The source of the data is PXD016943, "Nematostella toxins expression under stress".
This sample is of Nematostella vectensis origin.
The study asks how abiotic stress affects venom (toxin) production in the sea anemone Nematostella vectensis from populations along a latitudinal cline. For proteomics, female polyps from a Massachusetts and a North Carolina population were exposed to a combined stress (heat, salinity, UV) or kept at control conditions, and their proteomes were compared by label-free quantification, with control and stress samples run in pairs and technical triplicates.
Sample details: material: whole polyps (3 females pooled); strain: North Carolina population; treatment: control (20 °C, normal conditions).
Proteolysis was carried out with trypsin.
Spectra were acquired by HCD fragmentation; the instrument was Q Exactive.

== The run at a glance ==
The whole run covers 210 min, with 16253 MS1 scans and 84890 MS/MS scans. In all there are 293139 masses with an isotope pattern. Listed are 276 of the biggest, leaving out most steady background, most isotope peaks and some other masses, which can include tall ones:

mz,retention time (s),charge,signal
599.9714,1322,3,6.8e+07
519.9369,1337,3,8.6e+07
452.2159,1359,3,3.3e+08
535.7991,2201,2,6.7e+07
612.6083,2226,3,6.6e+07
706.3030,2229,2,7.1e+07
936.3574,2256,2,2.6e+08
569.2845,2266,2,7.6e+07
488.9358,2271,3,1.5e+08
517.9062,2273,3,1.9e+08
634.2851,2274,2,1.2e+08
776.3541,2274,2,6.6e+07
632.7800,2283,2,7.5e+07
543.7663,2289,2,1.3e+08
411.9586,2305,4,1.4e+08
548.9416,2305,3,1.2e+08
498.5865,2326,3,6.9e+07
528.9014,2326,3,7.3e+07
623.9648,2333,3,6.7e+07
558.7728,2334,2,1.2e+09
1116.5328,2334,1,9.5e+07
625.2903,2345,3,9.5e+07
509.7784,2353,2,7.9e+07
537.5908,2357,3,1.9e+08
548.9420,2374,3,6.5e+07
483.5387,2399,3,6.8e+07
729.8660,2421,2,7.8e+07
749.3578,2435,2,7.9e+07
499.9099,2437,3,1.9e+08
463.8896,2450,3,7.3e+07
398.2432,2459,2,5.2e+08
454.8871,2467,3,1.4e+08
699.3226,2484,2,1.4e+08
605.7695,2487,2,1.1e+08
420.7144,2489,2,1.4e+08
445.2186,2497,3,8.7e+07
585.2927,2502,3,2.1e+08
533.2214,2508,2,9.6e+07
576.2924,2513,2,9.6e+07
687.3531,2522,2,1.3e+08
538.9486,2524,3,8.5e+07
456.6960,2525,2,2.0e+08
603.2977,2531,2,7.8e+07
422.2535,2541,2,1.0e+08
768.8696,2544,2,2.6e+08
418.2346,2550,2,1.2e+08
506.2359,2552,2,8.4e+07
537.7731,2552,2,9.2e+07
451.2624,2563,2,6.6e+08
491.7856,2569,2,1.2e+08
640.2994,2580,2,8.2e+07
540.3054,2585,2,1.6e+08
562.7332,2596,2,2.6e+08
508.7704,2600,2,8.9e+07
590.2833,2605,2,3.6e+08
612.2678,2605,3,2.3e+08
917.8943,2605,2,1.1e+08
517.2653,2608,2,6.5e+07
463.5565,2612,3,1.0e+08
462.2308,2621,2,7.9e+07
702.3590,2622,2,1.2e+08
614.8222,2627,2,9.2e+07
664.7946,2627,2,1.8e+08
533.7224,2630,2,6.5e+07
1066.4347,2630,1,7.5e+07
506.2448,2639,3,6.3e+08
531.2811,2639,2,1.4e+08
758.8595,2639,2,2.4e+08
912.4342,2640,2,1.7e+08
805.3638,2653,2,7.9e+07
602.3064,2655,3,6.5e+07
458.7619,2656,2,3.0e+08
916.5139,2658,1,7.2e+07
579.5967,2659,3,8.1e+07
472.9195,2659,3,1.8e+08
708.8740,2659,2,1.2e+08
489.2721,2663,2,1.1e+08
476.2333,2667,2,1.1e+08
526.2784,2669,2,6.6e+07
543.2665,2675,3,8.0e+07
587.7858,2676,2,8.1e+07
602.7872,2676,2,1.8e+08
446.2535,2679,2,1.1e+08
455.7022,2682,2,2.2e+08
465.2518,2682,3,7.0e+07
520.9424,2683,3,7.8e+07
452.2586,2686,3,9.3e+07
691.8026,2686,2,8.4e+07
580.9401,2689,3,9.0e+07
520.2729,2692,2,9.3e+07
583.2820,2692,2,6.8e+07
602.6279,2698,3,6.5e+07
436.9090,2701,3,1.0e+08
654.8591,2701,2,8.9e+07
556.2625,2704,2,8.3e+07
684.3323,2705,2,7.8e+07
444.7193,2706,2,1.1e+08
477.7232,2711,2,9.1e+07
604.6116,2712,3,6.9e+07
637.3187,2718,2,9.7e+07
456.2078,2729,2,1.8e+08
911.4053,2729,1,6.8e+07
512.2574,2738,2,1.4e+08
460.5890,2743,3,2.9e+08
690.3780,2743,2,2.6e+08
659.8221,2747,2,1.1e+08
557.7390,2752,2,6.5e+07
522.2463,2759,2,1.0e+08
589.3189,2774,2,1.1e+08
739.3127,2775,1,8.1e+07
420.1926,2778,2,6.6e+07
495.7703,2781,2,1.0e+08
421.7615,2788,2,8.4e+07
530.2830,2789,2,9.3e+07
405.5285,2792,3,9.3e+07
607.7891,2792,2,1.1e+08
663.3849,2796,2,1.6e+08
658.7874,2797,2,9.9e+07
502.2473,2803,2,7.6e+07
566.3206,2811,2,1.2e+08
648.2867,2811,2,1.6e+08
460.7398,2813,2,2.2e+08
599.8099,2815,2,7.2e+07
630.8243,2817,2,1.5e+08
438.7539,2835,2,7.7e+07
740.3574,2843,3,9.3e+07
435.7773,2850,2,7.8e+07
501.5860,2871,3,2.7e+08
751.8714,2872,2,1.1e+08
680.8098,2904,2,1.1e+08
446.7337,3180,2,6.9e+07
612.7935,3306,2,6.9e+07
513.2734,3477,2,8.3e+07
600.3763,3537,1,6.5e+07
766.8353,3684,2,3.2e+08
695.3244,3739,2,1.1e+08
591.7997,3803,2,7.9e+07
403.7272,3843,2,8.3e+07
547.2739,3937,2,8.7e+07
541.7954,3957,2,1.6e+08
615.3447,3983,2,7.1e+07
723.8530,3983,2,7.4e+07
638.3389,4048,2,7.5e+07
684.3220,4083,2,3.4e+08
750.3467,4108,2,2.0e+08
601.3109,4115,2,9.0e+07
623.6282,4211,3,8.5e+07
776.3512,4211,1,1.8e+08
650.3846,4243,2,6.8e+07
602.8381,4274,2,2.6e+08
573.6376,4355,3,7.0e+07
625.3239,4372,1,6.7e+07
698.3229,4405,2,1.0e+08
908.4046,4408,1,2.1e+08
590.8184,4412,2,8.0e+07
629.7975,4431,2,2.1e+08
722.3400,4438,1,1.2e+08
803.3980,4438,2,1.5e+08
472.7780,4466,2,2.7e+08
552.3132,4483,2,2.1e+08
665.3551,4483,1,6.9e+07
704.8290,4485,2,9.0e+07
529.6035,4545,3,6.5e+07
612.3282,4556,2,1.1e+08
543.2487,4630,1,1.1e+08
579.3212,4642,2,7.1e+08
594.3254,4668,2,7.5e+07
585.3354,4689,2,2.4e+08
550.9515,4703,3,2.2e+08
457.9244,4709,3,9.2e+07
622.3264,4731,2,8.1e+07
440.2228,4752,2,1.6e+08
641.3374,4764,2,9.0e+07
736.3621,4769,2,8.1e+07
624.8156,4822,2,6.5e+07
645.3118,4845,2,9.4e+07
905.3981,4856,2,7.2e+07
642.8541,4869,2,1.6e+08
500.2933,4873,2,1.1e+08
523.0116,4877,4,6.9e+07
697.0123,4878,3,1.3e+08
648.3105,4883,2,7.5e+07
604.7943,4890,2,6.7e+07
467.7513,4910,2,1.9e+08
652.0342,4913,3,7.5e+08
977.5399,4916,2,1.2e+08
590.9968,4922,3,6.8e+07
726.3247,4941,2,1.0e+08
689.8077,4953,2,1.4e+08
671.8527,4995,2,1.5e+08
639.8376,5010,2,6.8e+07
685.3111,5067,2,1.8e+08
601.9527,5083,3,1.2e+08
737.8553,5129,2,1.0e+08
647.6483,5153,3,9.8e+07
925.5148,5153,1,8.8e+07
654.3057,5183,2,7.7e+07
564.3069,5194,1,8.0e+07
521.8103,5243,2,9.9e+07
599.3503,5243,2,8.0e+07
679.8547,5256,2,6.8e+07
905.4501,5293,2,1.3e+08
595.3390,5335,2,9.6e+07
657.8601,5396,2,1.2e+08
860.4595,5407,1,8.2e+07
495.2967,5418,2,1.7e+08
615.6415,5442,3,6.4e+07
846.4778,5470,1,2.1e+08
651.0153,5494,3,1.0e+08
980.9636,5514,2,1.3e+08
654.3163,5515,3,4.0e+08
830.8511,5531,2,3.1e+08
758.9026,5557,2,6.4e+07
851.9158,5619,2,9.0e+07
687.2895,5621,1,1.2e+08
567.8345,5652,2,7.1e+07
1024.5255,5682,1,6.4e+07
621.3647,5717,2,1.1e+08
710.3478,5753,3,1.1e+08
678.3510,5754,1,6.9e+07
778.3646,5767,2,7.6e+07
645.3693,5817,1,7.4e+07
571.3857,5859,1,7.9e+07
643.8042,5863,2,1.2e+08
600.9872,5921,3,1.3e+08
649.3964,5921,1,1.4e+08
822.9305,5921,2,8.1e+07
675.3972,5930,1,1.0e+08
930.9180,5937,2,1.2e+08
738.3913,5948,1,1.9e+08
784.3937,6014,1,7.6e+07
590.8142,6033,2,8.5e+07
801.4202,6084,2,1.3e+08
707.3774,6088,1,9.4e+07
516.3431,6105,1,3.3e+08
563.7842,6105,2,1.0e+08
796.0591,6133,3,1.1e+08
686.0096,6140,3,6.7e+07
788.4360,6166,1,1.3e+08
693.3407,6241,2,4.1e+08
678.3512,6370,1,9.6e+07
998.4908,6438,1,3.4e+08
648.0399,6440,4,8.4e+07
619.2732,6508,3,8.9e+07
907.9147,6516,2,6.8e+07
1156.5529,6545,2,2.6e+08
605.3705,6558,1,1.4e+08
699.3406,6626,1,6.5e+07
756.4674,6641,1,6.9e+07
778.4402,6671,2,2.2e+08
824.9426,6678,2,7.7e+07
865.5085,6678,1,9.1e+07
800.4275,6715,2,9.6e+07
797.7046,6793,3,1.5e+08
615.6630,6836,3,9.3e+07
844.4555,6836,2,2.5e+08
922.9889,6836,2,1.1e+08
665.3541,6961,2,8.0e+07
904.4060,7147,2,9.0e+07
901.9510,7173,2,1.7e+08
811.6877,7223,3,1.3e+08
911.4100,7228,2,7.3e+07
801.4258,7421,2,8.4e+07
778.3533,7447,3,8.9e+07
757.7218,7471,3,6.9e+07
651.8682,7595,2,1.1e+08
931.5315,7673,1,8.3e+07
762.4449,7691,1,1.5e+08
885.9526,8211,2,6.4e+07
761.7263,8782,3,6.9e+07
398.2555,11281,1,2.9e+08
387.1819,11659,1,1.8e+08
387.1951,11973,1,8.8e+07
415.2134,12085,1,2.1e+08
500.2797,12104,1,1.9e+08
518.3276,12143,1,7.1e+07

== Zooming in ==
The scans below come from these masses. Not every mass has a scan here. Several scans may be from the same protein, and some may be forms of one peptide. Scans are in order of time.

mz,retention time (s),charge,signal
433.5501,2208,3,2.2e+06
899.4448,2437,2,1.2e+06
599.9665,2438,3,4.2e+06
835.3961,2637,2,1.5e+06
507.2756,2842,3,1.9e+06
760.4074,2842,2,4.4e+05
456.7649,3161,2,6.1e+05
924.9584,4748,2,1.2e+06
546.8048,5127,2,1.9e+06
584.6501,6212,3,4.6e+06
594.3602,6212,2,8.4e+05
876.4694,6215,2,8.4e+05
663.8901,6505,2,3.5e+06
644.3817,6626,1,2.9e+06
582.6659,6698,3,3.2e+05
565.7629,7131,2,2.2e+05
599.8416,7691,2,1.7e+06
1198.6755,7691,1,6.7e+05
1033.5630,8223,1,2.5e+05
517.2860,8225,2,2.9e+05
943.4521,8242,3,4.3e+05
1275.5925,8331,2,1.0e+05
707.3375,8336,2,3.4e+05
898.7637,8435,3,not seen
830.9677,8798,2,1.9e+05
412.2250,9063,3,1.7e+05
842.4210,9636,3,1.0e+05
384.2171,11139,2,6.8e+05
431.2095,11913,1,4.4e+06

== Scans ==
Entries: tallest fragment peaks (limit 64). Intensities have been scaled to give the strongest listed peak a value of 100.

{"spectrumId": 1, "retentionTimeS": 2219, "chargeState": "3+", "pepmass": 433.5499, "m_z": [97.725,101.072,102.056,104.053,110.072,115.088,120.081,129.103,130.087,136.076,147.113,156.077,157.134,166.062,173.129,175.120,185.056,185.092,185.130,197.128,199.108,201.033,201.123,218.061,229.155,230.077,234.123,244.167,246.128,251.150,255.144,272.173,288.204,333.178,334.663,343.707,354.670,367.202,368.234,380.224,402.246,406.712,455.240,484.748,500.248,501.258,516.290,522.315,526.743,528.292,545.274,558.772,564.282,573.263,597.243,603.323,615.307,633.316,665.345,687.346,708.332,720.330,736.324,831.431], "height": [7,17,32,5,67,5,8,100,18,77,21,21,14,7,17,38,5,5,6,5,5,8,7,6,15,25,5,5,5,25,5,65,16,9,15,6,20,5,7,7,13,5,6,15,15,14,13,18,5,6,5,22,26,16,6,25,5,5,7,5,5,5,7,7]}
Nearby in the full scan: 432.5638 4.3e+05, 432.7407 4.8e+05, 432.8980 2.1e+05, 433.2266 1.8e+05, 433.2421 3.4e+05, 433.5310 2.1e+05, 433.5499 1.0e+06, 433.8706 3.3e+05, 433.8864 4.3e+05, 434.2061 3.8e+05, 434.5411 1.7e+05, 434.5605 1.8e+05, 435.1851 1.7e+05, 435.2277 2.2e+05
Interpreted peaks: 175.120 (y1 +R), 288.204 (y2 +I), 402.246 (y3 +N), 516.290 (y4 +N), 603.323 (y5 +S), 831.431 (y7 +EV), 484.748 (y8^2 +H), 218.061 (b2 +GC[Carbamidomethyl]), 597.243 (b5 +IHE), 102.056 (imm(E)), 110.072 (imm(H))
Top candidate: GC[Carbamidomethyl]IHEVSNNIR (very high)

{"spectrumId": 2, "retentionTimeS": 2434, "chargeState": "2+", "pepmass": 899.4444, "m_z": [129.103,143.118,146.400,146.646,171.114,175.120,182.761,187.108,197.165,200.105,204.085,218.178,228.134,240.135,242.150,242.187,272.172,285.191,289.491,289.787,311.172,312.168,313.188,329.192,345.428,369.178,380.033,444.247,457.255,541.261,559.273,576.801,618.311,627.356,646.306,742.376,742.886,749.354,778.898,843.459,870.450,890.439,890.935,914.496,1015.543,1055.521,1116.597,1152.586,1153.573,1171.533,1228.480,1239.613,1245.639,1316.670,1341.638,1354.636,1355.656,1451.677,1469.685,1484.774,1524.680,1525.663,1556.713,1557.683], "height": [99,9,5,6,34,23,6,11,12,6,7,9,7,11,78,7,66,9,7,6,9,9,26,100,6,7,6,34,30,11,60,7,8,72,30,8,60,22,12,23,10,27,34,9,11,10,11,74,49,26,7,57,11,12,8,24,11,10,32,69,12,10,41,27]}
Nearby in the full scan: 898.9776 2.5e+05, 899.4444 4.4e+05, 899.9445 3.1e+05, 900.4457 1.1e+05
Interpreted peaks: 175.120 (y1 +R), 329.192 (y3 +PG), 457.255 (y4 +Q), 627.356 (y6 +GI), 742.376 (y7 +D), 870.450 (y8 +Q), 1055.521 (y10 +GQ), 1152.586 (y11 +P), 576.801 (y11^2), 1239.613 (y12 +S), 1354.636 (y13 +D), 1556.713 (y15 +SD), 242.187 (b2 +KI), 444.247 (b4 +SD), 559.273 (b5 +D), 646.306 (b6 +S), 1171.533 (b11), 1341.638 (b13 +GI), 1469.685 (b14 +Q), 312.168 (y3-17), 541.261 (b5-18), 1451.677 (b14-18), 618.311 (a6), 890.439 (prec-18^2), 890.935 (prec-17^2), 143.118 (internal GI-28), 171.114 (internal GI), 242.150 (internal IQ)
Top candidate: KISDDSPGQQDGIQPGR (very high)

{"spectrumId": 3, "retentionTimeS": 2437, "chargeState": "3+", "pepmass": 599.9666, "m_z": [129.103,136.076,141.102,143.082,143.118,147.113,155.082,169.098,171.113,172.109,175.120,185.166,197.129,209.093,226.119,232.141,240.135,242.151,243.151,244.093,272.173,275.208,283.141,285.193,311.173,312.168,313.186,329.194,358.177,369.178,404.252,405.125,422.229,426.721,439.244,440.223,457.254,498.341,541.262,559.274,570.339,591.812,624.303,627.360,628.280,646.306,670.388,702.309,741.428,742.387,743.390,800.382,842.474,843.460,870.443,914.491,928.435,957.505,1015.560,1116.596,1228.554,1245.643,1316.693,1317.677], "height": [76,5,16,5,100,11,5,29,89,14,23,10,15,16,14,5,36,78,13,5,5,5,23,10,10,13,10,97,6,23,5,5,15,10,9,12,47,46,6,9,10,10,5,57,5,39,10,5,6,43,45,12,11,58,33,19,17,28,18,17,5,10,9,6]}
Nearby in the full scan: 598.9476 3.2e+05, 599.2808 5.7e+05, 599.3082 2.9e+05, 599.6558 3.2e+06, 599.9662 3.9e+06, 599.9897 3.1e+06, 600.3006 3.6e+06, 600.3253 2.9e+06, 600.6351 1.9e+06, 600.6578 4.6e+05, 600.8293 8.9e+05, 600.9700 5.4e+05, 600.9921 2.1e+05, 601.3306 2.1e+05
Same neutral mass as scan 2, in a different charge state and at about the same time. Recurring here: scan 2's b5, b6, y1, y3, y4, y6, y7 and y8.
Interpreted peaks: 175.120 (y1 +R), 232.141 (y2 +G), 329.194 (y3 +P), 457.254 (y4 +Q), 570.339 (y5 +I), 627.360 (y6 +G), 742.387 (y7 +D), 870.443 (y8 +Q), 559.274 (b5), 646.306 (b6 +S), 800.382 (b8 +PG), 928.435 (b9 +Q), 1228.554 (b12 +QDG), 312.168 (y3-17), 439.244 (y4-18), 440.223 (y4-17), 426.721 (y8-18^2), 541.262 (b5-18), 283.141 (internal PGQ), 405.125 (internal SDDS)
Top candidate: KISDDSPGQQDGIQPGR (very high)

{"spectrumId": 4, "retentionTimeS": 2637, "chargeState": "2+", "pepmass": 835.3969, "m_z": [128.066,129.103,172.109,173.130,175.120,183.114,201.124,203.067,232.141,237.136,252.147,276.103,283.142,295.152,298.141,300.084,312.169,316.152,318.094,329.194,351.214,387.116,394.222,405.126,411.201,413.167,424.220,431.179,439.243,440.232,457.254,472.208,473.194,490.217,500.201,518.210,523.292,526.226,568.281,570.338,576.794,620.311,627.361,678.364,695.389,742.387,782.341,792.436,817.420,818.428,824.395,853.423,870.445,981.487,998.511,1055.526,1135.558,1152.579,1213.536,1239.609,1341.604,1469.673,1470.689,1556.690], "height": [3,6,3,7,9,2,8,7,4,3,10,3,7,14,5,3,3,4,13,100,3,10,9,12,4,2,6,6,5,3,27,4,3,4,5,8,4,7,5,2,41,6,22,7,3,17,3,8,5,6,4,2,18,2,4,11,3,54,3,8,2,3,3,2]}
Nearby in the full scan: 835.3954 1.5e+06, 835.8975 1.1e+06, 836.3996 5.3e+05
Relative to scan 2, the neutral mass is about 128.10 Da lighter. The peaks in common include scan 2's y6, y7, y8, y10, y11, y11^2, y12 and y15. Moved by the same mass: that scan's b4 to 316.152 (b3 here), b5 to 431.179 (b4 here), b6 to 518.210 (b5 here), b13 to 1213.536 (b12 here), b14 to 1341.604 (b13 here).
Interpreted peaks: 175.120 (y1 +R), 232.141 (y2 +G), 329.194 (y3 +P), 457.254 (y4 +Q), 570.338 (y5 +I), 627.361 (y6 +G), 742.387 (y7 +D), 870.445 (y8 +Q), 998.511 (y9 +Q), 1055.526 (y10 +G), 1152.579 (y11 +P), 576.794 (y11^2), 1239.609 (y12 +S), 620.311 (y12^2), 1469.673 (y14 +DD), 1556.690 (y15 +S), 201.124 (b2 +IS), 316.152 (b3 +D), 431.179 (b4 +D), 518.210 (b5 +S), 1213.536 (b12), 1341.604 (b13 +Q), 312.169 (y3-17), 439.243 (y4-18), 440.232 (y4-17), 853.423 (y8-17), 981.487 (y9-17), 1135.558 (y11-17), 568.281 (y11-17^2), 183.114 (b2-18), 298.141 (b3-18), 413.167 (b4-18), 500.201 (b5-18), 782.341 (b8-18), 173.130 (a2), 490.217 (a5), 203.067 (internal SD), 283.142 (internal PGQ), 300.084 (internal SDD-18), 318.094 (internal SDD), 405.126 (internal SDDS), 411.201 (internal PGQQ), 526.226 (internal PGQQD)
Top candidate: ISDDSPGQQDGIQPGR (very high)

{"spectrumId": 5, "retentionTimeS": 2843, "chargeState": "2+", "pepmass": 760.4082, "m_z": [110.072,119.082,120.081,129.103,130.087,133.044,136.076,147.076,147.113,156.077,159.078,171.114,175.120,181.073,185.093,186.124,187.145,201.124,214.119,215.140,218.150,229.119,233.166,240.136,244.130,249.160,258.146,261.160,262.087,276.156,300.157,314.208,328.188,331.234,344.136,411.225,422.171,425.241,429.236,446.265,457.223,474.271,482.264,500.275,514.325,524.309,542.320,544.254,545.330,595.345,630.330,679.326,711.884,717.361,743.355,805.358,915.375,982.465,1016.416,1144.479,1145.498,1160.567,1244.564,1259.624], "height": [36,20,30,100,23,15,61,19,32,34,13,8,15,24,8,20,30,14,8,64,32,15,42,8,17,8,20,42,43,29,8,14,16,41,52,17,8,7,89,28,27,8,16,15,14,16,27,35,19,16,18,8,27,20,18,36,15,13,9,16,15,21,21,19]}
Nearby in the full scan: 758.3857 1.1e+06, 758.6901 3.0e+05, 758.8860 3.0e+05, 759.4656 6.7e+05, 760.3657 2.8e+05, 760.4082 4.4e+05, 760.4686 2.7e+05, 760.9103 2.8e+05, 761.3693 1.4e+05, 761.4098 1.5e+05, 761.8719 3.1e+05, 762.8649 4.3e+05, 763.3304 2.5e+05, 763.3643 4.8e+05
Interpreted peaks: 147.113 (y1 +K), 276.156 (y2 +E), 805.358 (y7), 630.330 (y12^2), 261.160 (b2 +IF), 474.271 (b5 +VGG), 129.103 (y1-18), 130.087 (y1-17), 258.146 (y2-18), 233.166 (a2), 214.119 (internal VGG), 120.081 (imm(F))
Top candidate: IFVGGLKPETSDEK (high)

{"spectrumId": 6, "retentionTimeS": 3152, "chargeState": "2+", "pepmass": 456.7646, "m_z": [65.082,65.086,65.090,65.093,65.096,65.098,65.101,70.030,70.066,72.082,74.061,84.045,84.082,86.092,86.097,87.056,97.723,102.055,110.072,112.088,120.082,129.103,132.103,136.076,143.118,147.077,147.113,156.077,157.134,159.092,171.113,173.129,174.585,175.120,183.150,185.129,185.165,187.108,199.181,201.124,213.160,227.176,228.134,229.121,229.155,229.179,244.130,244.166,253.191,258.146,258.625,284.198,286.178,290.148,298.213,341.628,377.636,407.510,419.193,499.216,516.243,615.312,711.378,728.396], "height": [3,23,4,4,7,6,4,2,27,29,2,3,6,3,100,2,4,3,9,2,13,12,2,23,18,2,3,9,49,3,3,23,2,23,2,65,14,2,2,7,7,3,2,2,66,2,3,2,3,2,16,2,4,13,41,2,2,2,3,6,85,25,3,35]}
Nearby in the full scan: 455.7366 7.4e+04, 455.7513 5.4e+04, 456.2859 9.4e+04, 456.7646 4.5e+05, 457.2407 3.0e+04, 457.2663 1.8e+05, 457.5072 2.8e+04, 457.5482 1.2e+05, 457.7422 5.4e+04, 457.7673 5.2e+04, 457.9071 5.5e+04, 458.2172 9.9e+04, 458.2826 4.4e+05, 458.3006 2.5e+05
Interpreted peaks: 175.120 (y1 +R), 516.243 (y4 +HM[Oxidation]G), 258.625 (y4^2), 615.312 (y5 +V), 728.396 (y6 +I), 185.129 (b2 +LA), 298.213 (b3 +I), 499.216 (y4-17), 711.378 (y6-17), 157.134 (a2), 185.165 (internal IV-28), 213.160 (internal IV), 284.198 (internal AIV), 72.082 (imm(V)), 86.097 (imm(L/I)), 110.072 (imm(H)), 112.088 (imm(R-17))
Top candidate: LAIVHM[Oxidation]GR (low)

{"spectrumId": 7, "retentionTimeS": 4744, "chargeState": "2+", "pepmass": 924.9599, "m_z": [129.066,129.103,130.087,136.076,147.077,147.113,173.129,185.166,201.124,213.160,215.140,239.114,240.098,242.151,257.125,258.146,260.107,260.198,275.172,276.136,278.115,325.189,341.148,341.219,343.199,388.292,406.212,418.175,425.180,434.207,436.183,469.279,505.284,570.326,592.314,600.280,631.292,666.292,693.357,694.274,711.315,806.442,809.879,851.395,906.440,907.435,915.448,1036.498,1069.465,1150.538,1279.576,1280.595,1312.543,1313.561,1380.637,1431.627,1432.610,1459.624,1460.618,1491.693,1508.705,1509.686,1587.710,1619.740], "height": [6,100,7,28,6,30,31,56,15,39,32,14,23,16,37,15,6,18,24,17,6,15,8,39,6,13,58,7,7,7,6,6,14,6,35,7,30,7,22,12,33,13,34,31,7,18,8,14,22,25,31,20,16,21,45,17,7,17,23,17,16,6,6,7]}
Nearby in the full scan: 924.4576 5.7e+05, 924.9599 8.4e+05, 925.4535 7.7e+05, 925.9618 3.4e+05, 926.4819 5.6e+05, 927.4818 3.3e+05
Interpreted peaks: 147.113 (y1 +K), 275.172 (y2 +Q), 406.212 (y3 +M), 505.284 (y4 +V), 592.314 (y5 +S), 693.357 (y6 +T), 806.442 (y7 +L), 1036.498 (y9 +DD), 1150.538 (y10 +N), 1279.576 (y11 +E), 1380.637 (y12 +T), 1508.705 (y13 +Q), 213.160 (b2 +VI), 341.219 (b3 +Q), 469.279 (b4 +Q), 570.326 (b5 +T), 129.103 (y1-18), 130.087 (y1-17), 258.146 (y2-17), 631.292 (y11-18^2), 1619.740 (y14-17), 809.879 (y14-18^2), 185.166 (a2), 215.140 (internal LT), 242.151 (internal IQ), 257.125 (internal QQ), 260.107 (internal MQ)
Top candidate: VIQQTENDDLTSVMQK (very high)

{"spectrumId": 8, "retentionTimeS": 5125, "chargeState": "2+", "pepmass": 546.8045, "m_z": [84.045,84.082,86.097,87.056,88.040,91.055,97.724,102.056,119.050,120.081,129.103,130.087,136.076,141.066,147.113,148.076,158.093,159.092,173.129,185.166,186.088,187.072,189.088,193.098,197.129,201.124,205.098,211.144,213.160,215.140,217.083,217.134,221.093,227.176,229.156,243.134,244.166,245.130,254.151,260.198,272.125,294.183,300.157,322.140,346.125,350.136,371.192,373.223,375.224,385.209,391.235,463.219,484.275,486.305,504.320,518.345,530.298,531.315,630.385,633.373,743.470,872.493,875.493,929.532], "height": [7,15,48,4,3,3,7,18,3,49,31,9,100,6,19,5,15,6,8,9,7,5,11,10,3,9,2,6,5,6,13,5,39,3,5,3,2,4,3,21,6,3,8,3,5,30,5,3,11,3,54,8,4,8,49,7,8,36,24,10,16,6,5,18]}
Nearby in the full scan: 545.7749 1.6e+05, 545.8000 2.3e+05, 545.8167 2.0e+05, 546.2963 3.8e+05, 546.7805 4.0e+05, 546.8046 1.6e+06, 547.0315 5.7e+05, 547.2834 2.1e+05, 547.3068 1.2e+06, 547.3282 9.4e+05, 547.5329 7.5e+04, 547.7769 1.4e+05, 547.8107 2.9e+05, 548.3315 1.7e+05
Interpreted peaks: 147.113 (y1 +K), 260.198 (y2 +I), 375.224 (y3 +D), 531.315 (y5 +GV), 630.385 (y6 +V), 743.470 (y7 +L), 929.532 (y9 +GE), 221.093 (b2 +YG), 350.136 (b3 +E), 463.219 (b4 +L), 129.103 (y1-18), 130.087 (y1-17), 193.098 (a2), 322.140 (a3), 185.166 (internal LV-28), 187.072 (internal GE), 213.160 (internal LV), 215.140 (internal EL-28), 243.134 (internal EL), 272.125 (internal GVD), 300.157 (internal GEL), 371.192 (internal VGVD), 385.209 (internal GVDI), 84.045 (imm(E-18)), 84.082 (imm(K-17)), 86.097 (imm(L/I)), 88.040 (imm(D)), 102.056 (imm(E)), 136.076 (imm(Y))
Top candidate: YGELVGVDIK (very high)

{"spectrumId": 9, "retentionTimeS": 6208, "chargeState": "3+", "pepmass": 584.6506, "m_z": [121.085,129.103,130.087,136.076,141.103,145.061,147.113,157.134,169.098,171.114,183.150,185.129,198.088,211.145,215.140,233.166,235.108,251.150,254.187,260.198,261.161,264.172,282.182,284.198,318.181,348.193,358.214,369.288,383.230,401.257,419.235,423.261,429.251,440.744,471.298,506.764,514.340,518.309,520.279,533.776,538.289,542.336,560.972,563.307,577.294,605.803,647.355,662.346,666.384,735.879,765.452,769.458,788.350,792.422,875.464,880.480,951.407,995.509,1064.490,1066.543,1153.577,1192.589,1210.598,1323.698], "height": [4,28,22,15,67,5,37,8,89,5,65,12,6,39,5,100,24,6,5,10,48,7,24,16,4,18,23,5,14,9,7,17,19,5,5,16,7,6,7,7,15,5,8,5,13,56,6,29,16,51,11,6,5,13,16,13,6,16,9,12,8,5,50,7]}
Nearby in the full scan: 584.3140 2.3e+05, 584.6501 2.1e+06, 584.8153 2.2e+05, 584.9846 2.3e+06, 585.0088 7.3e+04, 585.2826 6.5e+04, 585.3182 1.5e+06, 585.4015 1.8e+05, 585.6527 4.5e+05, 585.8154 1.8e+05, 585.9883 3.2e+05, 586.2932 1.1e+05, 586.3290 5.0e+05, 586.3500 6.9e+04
Interpreted peaks: 147.113 (y1 +K), 260.198 (y2 +L), 423.261 (y3 +Y), 538.289 (y4 +D), 666.384 (y5 +K), 765.452 (y6 +V), 383.230 (y6^2), 880.480 (y7 +D), 440.744 (y7^2), 995.509 (y8 +D), 1066.543 (y9 +A), 533.776 (y9^2), 1153.577 (y10 +S), 577.294 (y10^2), 1210.598 (y11 +G), 605.803 (y11^2), 662.346 (y12^2 +I), 735.879 (y13^2 +F), 792.422 (y14^2 +I), 560.972 (y15^3 +P), 169.098 (b2 +AP), 282.182 (b3 +I), 429.251 (b4 +F), 542.336 (b5 +I), 129.103 (y1-18), 130.087 (y1-17), 520.279 (y4-18), 1192.589 (y11-18), 264.172 (b3-18), 141.103 (a2), 254.187 (a3), 401.257 (a4), 514.340 (a5), 145.061 (internal GS), 171.114 (internal IG), 183.150 (internal PI-28), 211.145 (internal PI), 233.166 (internal IF-28), 261.161 (internal IF), 318.181 (internal FIG), 358.214 (internal PIF), 471.298 (internal PIFI), 136.076 (imm(Y))
Top candidate: APIFIGSADDVKDYLK (very high)

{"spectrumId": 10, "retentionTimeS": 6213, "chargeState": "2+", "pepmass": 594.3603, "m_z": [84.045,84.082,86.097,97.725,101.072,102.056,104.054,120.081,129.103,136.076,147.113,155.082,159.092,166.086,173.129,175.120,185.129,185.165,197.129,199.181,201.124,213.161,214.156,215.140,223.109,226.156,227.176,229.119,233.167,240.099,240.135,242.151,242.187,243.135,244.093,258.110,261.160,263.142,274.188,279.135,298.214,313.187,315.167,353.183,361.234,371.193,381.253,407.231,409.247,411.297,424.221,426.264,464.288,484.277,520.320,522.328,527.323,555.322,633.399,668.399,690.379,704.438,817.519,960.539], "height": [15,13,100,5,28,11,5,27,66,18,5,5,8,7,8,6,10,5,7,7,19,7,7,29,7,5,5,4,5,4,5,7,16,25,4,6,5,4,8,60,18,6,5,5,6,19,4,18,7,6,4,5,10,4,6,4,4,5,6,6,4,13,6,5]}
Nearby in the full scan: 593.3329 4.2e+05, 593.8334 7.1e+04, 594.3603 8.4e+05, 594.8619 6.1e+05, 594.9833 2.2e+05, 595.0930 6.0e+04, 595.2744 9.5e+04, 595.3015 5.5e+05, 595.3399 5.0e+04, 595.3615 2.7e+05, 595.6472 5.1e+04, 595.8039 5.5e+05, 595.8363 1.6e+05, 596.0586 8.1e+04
Interpreted peaks: 520.320 (y4), 633.399 (y5 +L), 704.438 (y6 +A), 817.519 (y7 +I), 229.119 (b2 +VE), 371.193 (b4 +AA), 484.277 (b5 +I), 668.399 (b7 +AL), 227.176 (y2-18), 353.183 (b4-18), 201.124 (a2), 298.214 (internal IAL), 313.187 (internal ALQ), 84.045 (imm(E-18)), 86.097 (imm(L/I)), 101.072 (imm(Q)), 102.056 (imm(E)), 120.081 (imm(F))
Top candidate: VEAAIALQFLI (moderate)

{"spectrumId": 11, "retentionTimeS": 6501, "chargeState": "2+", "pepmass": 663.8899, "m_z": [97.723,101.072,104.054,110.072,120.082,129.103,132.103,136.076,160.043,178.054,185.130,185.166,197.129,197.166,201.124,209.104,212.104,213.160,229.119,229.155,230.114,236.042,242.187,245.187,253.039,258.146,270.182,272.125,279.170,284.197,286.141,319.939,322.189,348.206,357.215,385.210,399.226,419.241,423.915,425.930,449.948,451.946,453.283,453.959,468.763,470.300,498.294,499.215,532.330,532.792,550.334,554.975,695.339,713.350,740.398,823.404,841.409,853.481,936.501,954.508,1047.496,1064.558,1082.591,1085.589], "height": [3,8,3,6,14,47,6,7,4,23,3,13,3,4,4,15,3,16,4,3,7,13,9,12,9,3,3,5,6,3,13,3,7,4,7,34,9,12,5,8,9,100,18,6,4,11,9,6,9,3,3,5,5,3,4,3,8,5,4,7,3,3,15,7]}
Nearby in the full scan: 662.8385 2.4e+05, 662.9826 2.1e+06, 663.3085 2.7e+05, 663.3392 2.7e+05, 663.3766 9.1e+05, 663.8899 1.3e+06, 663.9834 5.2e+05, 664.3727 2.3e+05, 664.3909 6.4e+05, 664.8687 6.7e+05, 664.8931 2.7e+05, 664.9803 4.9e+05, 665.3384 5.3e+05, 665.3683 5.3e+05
Interpreted peaks: 132.103 (y1 +L), 245.187 (y2 +L), 1085.589 (y11), 242.187 (b2 +KI), 740.398 (b8), 853.481 (b9 +L), 1082.591 (b11 +TQ), 550.334 (b6-18), 468.763 (b10-18^2), 532.792 (b11-18^2), 101.072 (imm(Q))
Top candidate: KIPGATGDLTQLL (high)

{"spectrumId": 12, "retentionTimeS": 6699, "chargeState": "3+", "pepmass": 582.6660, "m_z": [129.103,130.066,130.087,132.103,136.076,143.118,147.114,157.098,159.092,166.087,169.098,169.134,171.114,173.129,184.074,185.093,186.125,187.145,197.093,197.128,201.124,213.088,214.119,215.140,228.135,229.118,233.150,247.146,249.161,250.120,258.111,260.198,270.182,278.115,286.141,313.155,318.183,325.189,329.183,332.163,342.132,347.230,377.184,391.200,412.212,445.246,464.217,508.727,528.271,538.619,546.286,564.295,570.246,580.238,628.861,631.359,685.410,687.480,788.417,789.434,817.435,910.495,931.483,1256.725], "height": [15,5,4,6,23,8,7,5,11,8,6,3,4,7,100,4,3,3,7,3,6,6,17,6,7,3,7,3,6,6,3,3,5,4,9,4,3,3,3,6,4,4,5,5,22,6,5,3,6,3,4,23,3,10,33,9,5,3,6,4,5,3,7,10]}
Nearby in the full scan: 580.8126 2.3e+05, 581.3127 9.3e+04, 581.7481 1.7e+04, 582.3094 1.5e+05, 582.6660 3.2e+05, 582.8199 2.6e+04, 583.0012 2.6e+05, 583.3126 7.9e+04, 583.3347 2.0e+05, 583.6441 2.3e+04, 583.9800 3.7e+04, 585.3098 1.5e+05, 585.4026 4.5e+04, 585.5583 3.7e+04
Interpreted peaks: 147.114 (y1 +K), 260.198 (y2 +I), 347.230 (y3 +S), 687.480 (y6 +KVI), 1256.725 (y11), 628.861 (y11^2), 685.410 (y12^2 +L), 214.119 (b2 +VN), 377.184 (b3 +Y), 129.103 (y1-18), 130.087 (y1-17), 197.093 (b2-17), 186.125 (a2), 342.132 (internal PDE), 391.200 (internal NYL), 570.246 (internal PDELD), 136.076 (imm(Y))
Top candidate: VNYLPDELDKVISIK (very high)

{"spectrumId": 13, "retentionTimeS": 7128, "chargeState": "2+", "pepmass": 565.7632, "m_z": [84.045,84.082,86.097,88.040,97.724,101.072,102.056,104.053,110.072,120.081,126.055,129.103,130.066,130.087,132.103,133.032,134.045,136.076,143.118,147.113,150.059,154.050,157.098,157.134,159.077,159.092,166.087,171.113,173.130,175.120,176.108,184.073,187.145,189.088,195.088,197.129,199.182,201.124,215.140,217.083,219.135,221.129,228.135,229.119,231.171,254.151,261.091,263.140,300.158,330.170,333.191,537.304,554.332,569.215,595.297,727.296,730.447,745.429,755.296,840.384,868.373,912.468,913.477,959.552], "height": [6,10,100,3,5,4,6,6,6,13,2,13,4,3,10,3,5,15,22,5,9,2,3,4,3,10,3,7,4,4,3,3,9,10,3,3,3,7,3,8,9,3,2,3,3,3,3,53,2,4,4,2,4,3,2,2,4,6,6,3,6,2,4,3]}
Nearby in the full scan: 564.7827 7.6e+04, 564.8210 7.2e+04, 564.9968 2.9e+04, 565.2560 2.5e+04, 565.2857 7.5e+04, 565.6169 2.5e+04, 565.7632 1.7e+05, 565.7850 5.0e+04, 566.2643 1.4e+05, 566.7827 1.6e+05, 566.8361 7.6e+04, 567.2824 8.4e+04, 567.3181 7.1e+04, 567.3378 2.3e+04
Interpreted peaks: 166.087 (y1 +F), 263.140 (y2 +P), 195.088 (b2 +GH), 569.215 (b5 +MDQ), 755.296 (b6 +W), 868.373 (b7 +L), 727.296 (a6), 840.384 (a7), 84.045 (imm(Q-17)), 86.097 (imm(L/I)), 88.040 (imm(D)), 101.072 (imm(Q)), 104.053 (imm(M)), 110.072 (imm(H)), 120.081 (imm(F)), 159.092 (imm(W))
Top candidate: GHMDQWLPF (high)

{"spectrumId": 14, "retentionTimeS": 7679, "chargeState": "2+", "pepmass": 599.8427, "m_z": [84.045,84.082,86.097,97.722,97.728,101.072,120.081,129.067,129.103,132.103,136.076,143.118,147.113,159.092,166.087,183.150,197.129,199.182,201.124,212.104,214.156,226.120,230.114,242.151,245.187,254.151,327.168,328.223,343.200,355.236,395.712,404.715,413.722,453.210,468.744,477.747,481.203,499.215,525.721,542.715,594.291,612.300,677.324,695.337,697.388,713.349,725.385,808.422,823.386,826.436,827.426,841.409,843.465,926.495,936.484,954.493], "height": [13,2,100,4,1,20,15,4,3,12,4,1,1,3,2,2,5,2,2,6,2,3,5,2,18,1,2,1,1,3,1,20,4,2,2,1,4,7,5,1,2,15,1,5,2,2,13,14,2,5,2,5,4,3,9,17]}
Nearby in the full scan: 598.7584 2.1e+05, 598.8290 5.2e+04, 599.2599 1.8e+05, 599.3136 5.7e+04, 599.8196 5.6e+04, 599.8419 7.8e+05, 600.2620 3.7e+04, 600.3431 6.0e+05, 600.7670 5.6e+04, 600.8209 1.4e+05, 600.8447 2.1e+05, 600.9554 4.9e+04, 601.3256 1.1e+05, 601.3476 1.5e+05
Compared with scan 11, the neutral mass is about 128.09 Da lighter. Shared peaks include scan 11's y1 and y2. Shifted by that mass: that scan's b8 to 612.300 (b7 here), b9 to 725.385 (b8 here), b11 to 954.493 (b10 here).
Interpreted peaks: 132.103 (y1 +L), 245.187 (y2 +L), 612.300 (b7), 725.385 (b8 +L), 826.436 (b9 +T), 954.493 (b10 +Q), 355.236 (y3-18), 594.291 (b7-18), 808.422 (b9-18), 936.484 (b10-18), 183.150 (a2), 697.388 (a8), 926.495 (a10), 129.067 (internal GA), 212.104 (internal TQ-18), 214.156 (internal QL-28), 226.120 (internal PGA), 230.114 (internal TQ), 242.151 (internal QL), 327.168 (internal PGAT), 343.200 (internal LTQ), 499.215 (internal PGATGD), 84.045 (imm(Q-17)), 86.097 (imm(L/I)), 101.072 (imm(Q))
Top candidate: IPGATGDLTQLL (high)

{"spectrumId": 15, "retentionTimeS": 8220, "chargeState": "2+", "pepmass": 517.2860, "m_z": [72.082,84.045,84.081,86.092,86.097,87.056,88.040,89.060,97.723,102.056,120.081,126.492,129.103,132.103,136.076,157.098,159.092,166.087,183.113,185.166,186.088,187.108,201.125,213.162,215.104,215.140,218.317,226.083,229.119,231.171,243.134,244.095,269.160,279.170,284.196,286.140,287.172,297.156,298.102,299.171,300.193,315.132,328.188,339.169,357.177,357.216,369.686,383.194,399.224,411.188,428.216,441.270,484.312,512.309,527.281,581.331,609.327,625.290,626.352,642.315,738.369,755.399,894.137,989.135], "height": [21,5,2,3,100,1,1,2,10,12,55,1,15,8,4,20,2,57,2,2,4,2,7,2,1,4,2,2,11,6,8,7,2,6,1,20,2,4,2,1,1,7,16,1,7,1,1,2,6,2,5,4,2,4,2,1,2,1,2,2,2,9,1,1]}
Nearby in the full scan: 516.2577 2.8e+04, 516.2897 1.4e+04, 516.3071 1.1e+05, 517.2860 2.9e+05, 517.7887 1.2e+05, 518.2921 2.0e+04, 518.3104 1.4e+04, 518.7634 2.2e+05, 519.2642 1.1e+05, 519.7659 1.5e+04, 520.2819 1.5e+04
Interpreted peaks: 166.087 (y1 +F), 279.170 (y2 +L), 229.119 (b2 +LD), 328.188 (b3 +V), 441.270 (b4 +L), 512.309 (b5 +A), 626.352 (b6 +N), 755.399 (b7 +E), 609.327 (b6-17), 738.369 (b7-17), 201.125 (a2), 300.193 (a3), 484.312 (a5), 185.166 (internal VL-28), 186.088 (internal AN), 187.108 (internal DV-28), 213.162 (internal VL), 215.104 (internal DV), 215.140 (internal EL-28), 226.083 (internal NE-18), 243.134 (internal EL), 244.095 (internal NE), 284.196 (internal VLA), 299.171 (internal LAN), 315.132 (internal ANE), 339.169 (internal NEL-18), 357.177 (internal NEL), 399.224 (internal DVLA), 428.216 (internal LANE), 72.082 (imm(V)), 84.045 (imm(E-18)), 86.097 (imm(L/I)), 87.056 (imm(N)), 88.040 (imm(D)), 102.056 (imm(E)), 120.081 (imm(F))
Top candidate: LDVLANELF (very high)

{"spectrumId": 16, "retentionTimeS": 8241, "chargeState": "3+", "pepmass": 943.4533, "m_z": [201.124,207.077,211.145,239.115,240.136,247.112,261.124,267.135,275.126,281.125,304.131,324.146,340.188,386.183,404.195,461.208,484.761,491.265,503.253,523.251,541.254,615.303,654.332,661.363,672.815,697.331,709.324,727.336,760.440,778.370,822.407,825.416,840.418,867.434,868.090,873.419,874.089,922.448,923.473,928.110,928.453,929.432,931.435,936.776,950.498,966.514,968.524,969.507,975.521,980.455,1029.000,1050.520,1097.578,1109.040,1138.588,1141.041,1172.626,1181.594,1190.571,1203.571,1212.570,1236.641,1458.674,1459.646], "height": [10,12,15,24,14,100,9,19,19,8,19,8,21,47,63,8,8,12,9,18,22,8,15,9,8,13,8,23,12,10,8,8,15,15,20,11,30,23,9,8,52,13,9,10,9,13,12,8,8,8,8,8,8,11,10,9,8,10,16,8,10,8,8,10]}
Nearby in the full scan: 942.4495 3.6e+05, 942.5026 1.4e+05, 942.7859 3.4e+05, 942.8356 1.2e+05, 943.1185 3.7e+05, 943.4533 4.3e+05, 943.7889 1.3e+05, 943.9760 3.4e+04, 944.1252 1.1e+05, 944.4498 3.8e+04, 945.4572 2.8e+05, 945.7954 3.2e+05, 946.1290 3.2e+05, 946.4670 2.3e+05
Interpreted peaks: no ion series assigned
Top candidate: unidentified

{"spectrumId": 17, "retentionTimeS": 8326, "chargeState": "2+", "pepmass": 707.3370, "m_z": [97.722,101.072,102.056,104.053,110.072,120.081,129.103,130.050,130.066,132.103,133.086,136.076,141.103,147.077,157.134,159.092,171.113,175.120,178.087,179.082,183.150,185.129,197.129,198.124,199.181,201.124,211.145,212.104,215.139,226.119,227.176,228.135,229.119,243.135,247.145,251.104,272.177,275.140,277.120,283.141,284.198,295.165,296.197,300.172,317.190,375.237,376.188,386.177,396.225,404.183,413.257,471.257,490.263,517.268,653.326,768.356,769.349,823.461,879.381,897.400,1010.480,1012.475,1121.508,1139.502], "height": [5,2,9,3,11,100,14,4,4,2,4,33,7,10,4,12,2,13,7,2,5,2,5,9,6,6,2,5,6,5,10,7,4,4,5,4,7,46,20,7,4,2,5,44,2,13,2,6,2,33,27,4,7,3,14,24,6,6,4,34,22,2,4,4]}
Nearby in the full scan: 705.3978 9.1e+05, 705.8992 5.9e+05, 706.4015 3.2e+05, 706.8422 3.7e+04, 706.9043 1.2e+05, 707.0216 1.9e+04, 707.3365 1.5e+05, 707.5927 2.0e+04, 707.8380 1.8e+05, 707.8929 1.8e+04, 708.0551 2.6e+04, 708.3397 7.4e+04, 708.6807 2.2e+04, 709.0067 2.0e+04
Interpreted peaks: no ion series assigned
Top candidate: unidentified

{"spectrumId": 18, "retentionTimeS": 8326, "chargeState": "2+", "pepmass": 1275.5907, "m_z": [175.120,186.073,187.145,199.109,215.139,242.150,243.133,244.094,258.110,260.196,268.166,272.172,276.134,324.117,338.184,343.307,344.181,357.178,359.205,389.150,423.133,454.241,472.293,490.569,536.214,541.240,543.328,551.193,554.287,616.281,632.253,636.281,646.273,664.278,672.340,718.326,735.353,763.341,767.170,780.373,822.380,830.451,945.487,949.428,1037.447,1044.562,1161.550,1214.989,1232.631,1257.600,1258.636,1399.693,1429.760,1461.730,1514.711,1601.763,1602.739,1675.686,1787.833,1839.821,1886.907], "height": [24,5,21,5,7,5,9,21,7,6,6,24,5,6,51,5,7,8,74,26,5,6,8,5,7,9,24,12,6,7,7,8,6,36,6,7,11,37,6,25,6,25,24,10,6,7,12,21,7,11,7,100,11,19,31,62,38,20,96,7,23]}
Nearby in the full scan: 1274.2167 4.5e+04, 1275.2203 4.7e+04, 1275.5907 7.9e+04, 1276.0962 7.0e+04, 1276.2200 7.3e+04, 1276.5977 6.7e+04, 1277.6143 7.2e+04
Interpreted peaks: 175.120 (y1 +R), 272.172 (y2 +P), 359.205 (y3 +S), 472.293 (y4 +I), 543.328 (y5 +A), 830.451 (y7 +TW), 945.487 (y8 +D), 1044.562 (y9 +V), 1399.693 (y12 +PEE), 1514.711 (y13 +D), 1601.763 (y14 +S), 1787.833 (y15 +W), 1886.907 (y16 +V), 276.134 (b3 +GAF), 551.193 (b5 +C[Carbamidomethyl]D), 664.278 (b6 +L), 763.341 (b7 +V), 949.428 (b8 +W), 646.273 (b6-18), 636.281 (a6), 735.353 (a7), 389.150 (internal C[Carbamidomethyl]DL), 423.133 (internal FC[Carbamidomethyl]D)
Top candidate: GAFC[Carbamidomethyl]DLVWSDPEEVDTWAISPR (very high)

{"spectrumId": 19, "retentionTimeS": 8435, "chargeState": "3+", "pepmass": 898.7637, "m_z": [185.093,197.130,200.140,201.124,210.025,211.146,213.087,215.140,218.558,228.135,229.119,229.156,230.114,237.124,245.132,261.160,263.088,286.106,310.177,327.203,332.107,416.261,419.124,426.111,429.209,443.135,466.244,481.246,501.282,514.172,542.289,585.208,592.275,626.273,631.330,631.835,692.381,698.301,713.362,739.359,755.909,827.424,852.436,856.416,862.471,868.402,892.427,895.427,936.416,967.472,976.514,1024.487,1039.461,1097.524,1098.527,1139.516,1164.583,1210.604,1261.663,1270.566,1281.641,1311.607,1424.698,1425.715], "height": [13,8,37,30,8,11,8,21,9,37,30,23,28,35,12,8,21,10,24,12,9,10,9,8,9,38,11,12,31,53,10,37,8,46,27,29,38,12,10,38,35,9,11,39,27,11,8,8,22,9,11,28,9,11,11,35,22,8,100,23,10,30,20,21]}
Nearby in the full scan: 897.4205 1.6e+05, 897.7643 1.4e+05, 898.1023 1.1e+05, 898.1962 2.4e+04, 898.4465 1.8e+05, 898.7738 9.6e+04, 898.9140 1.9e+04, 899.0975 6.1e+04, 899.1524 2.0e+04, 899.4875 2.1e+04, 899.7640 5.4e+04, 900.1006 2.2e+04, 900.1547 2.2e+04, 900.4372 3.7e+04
Interpreted peaks: 466.244 (y3 +YQR), 626.273 (y4 +C[Carbamidomethyl]), 739.359 (y5 +I), 852.436 (y6 +I), 967.472 (y7 +D), 1024.487 (y8 +G), 1139.516 (y9 +D), 1270.566 (y10 +M), 631.330 (b6), 1311.607 (b12), 1424.698 (b13 +L), 286.106 (b3-18), 419.124 (internal MDGD)
Top candidate: DTSLTIEHGVEELMDGDIIC[Carbamidomethyl]YQR (high)

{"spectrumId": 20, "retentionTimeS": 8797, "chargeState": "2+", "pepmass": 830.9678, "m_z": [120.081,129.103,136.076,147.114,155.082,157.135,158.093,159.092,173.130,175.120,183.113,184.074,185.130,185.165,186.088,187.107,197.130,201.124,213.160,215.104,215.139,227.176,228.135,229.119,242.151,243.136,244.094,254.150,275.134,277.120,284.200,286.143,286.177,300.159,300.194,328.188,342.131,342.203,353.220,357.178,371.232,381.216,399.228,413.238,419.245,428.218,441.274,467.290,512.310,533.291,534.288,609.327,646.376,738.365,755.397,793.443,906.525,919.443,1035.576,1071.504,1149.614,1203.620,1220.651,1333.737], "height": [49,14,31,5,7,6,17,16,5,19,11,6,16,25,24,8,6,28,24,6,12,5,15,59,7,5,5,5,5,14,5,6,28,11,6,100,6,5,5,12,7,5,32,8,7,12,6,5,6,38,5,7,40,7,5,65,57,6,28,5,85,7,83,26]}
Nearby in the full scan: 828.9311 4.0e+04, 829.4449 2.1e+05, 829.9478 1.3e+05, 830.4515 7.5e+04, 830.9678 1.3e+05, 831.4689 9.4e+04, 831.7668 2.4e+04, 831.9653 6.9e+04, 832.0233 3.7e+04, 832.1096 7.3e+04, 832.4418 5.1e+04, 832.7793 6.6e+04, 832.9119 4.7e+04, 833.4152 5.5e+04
Relative to scan 15, the neutral mass is about 627.36 Da heavier. The peaks in common include that scan's b2, b3, b4, b5 and b7. Shifted by that mass: that scan's y1 to 793.443 (y6 here), y2 to 906.525 (y7 here).
Interpreted peaks: 175.120 (y1 +R), 419.245 (y3 +ML), 533.291 (y4 +N), 646.376 (y5 +I), 793.443 (y6 +F), 906.525 (y7 +L), 1035.576 (y8 +E), 1149.614 (y9 +N), 1220.651 (y10 +A), 1333.737 (y11 +L), 229.119 (b2 +LD), 328.188 (b3 +V), 441.274 (b4 +L), 512.310 (b5 +A), 755.397 (b7 +NE), 158.093 (y1-17), 1203.620 (y10-17), 609.327 (b6-17), 738.365 (b7-17), 201.124 (a2), 300.194 (a3), 157.135 (internal LA-28), 185.130 (internal LA), 185.165 (internal VL-28), 186.088 (internal AN), 187.107 (internal DV-28), 213.160 (internal VL), 215.104 (internal DV), 215.139 (internal EL-28), 228.135 (internal IN), 243.136 (internal EL), 244.094 (internal NE), 284.200 (internal VLA), 357.178 (internal NEL), 399.228 (internal DVLA), 428.218 (internal LANE), 120.081 (imm(F))
Top candidate: LDVLANELFINMLR (very high)

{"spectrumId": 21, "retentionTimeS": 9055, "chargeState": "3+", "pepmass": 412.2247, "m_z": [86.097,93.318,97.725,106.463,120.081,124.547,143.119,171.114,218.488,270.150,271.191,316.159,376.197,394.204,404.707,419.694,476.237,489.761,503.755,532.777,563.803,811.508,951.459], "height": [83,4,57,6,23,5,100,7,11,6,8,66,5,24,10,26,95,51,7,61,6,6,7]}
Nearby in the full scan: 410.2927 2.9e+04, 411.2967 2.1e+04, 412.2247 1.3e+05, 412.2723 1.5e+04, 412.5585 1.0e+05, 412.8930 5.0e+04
Interpreted peaks: no ion series assigned
Top candidate: not identified

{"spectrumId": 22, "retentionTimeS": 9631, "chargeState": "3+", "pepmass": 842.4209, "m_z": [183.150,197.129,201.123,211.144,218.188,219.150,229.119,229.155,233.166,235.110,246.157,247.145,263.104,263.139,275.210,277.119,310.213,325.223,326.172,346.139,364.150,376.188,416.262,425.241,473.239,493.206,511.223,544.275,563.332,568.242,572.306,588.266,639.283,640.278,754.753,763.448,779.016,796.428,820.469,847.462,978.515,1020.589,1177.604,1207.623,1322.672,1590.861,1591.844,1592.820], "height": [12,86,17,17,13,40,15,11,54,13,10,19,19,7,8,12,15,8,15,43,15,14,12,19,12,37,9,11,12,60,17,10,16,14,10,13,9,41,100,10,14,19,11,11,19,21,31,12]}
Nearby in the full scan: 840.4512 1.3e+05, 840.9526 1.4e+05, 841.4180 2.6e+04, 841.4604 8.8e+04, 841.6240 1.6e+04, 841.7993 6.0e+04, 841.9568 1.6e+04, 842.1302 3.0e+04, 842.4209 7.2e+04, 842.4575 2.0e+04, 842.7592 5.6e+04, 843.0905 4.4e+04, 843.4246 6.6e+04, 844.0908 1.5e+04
Interpreted peaks: 246.157 (y2 +AR), 416.262 (y4 +GI), 563.332 (y5 +F), 763.448 (y7 +SI), 820.469 (y8 +G), 1020.589 (y10 +SI), 263.104 (b2 +FD), 473.239 (b4 +PL), 588.266 (b5 +D), 235.110 (a2), 326.172 (internal DPL), 346.139 (internal GSSN)
Top candidate: FDPLDGSSNIDC[Carbamidomethyl]LASIGSIFGIAR (high)

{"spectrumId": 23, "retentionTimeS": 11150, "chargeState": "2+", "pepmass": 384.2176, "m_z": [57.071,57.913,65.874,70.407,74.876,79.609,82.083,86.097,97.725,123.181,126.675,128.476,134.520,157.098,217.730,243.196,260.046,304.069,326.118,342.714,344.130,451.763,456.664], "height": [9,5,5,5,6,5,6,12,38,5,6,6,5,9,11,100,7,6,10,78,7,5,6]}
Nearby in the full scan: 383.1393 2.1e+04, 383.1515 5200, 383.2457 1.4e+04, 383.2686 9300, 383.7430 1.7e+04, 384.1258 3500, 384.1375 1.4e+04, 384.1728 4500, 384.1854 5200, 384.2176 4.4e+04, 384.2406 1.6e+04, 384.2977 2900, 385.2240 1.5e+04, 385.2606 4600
Interpreted peaks: no ion series assigned
Top candidate: unidentified

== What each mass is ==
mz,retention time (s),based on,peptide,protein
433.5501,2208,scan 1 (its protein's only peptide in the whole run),GC[Carbamidomethyl]IHEVSNNIR,Protein MIX23 (A7SBS3) (rests on one peptide)
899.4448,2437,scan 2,KISDDSPGQQDGIQPGR,"Fructose-1,6-bisphosphatase isozyme 2 (A7SNH7)"
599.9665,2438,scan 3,KISDDSPGQQDGIQPGR,"Fructose-1,6-bisphosphatase isozyme 2 (A7SNH7)"
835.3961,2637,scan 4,ISDDSPGQQDGIQPGR,"Fructose-1,6-bisphosphatase isozyme 2 (A7SNH7)"
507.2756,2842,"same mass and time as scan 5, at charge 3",IFVGGLKPETSDEK,RRM domain-containing protein (A7SCX6)
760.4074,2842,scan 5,IFVGGLKPETSDEK,RRM domain-containing protein (A7SCX6)
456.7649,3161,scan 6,LAIVHM[Oxidation]GR (uncertain),"Ubiquitin carboxyl-terminal hydrolase 7 (A7SNG8), if the peptide is right"
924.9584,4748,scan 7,VIQQTENDDLTSVMQK,Importin N-terminal domain-containing protein (A7RH01)
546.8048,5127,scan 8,YGELVGVDIK,RRM domain-containing protein (A7SCX6)
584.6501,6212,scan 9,APIFIGSADDVKDYLK,"Fructose-1,6-bisphosphatase isozyme 2 (A7SNH7)"
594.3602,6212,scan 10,VEAAIALQFLI (uncertain),"Importin N-terminal domain-containing protein (A7RH01), if the peptide is right"
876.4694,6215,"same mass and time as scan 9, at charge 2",APIFIGSADDVKDYLK,"Fructose-1,6-bisphosphatase isozyme 2 (A7SNH7)"
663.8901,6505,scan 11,KIPGATGDLTQLL,"Fructose-1,6-bisphosphatase isozyme 2 (A7SNH7)"
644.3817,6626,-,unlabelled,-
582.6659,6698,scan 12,VNYLPDELDKVISIK,Ubiquitin carboxyl-terminal hydrolase 7 (A7SNG8)
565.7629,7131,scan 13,GHMDQWLPF,Importin N-terminal domain-containing protein (A7RH01)
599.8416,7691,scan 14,IPGATGDLTQLL,"Fructose-1,6-bisphosphatase isozyme 2 (A7SNH7)"
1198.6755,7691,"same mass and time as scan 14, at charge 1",IPGATGDLTQLL,"Fructose-1,6-bisphosphatase isozyme 2 (A7SNH7)"
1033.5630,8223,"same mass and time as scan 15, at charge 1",LDVLANELF,"Fructose-1,6-bisphosphatase isozyme 2 (A7SNH7)"
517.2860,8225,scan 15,LDVLANELF,"Fructose-1,6-bisphosphatase isozyme 2 (A7SNH7)"
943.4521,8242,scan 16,unlabelled,-
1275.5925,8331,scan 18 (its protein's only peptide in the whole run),GAFC[Carbamidomethyl]DLVWSDPEEVDTWAISPR,protein-serine/threonine phosphatase (A7T4G2) (rests on one peptide)
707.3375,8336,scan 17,unlabelled,-
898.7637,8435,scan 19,DTSLTIEHGVEELMDGDIIC[Carbamidomethyl]YQR,Ubiquitin carboxyl-terminal hydrolase 7 (A7SNG8)
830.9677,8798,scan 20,LDVLANELFINMLR,"Fructose-1,6-bisphosphatase isozyme 2 (A7SNH7)"
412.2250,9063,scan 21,unlabelled,-
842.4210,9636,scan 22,FDPLDGSSNIDC[Carbamidomethyl]LASIGSIFGIAR,"Fructose-1,6-bisphosphatase isozyme 2 (A7SNH7)"
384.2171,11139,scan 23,unlabelled,-
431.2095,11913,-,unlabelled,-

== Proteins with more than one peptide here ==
- Scans 2, 3, 4, 9, 11, 14, 15, 20 and 22: 8 peptides of Fructose-1,6-bisphosphatase isozyme 2 (NEMVEDRAFT_v1g172491, A7SNH7). These scans cover residues 19-31, 70-83, 114-154 and 312-327 of its 335 residues.
- Scans 5 and 8: 2 peptides of RRM domain-containing protein (NEMVEDRAFT_v1g233029, A7SCX6). These scans cover residues 52-61 and 119-132 of its 305 residues.
- Scans 7 and 13: 2 peptides of Importin N-terminal domain-containing protein (NEMVEDRAFT_v1g177781, A7RH01). These scans cover residues 510-525 and 714-722 of its 994 residues. Scan 10 may belong here too.
- Scans 12 and 19: 2 peptides of Ubiquitin carboxyl-terminal hydrolase 7 (NEMVEDRAFT_v1g172482, A7SNG8). These scans cover residues 727-749 and 1025-1039 of its 1082 residues. Scan 6 may belong here too.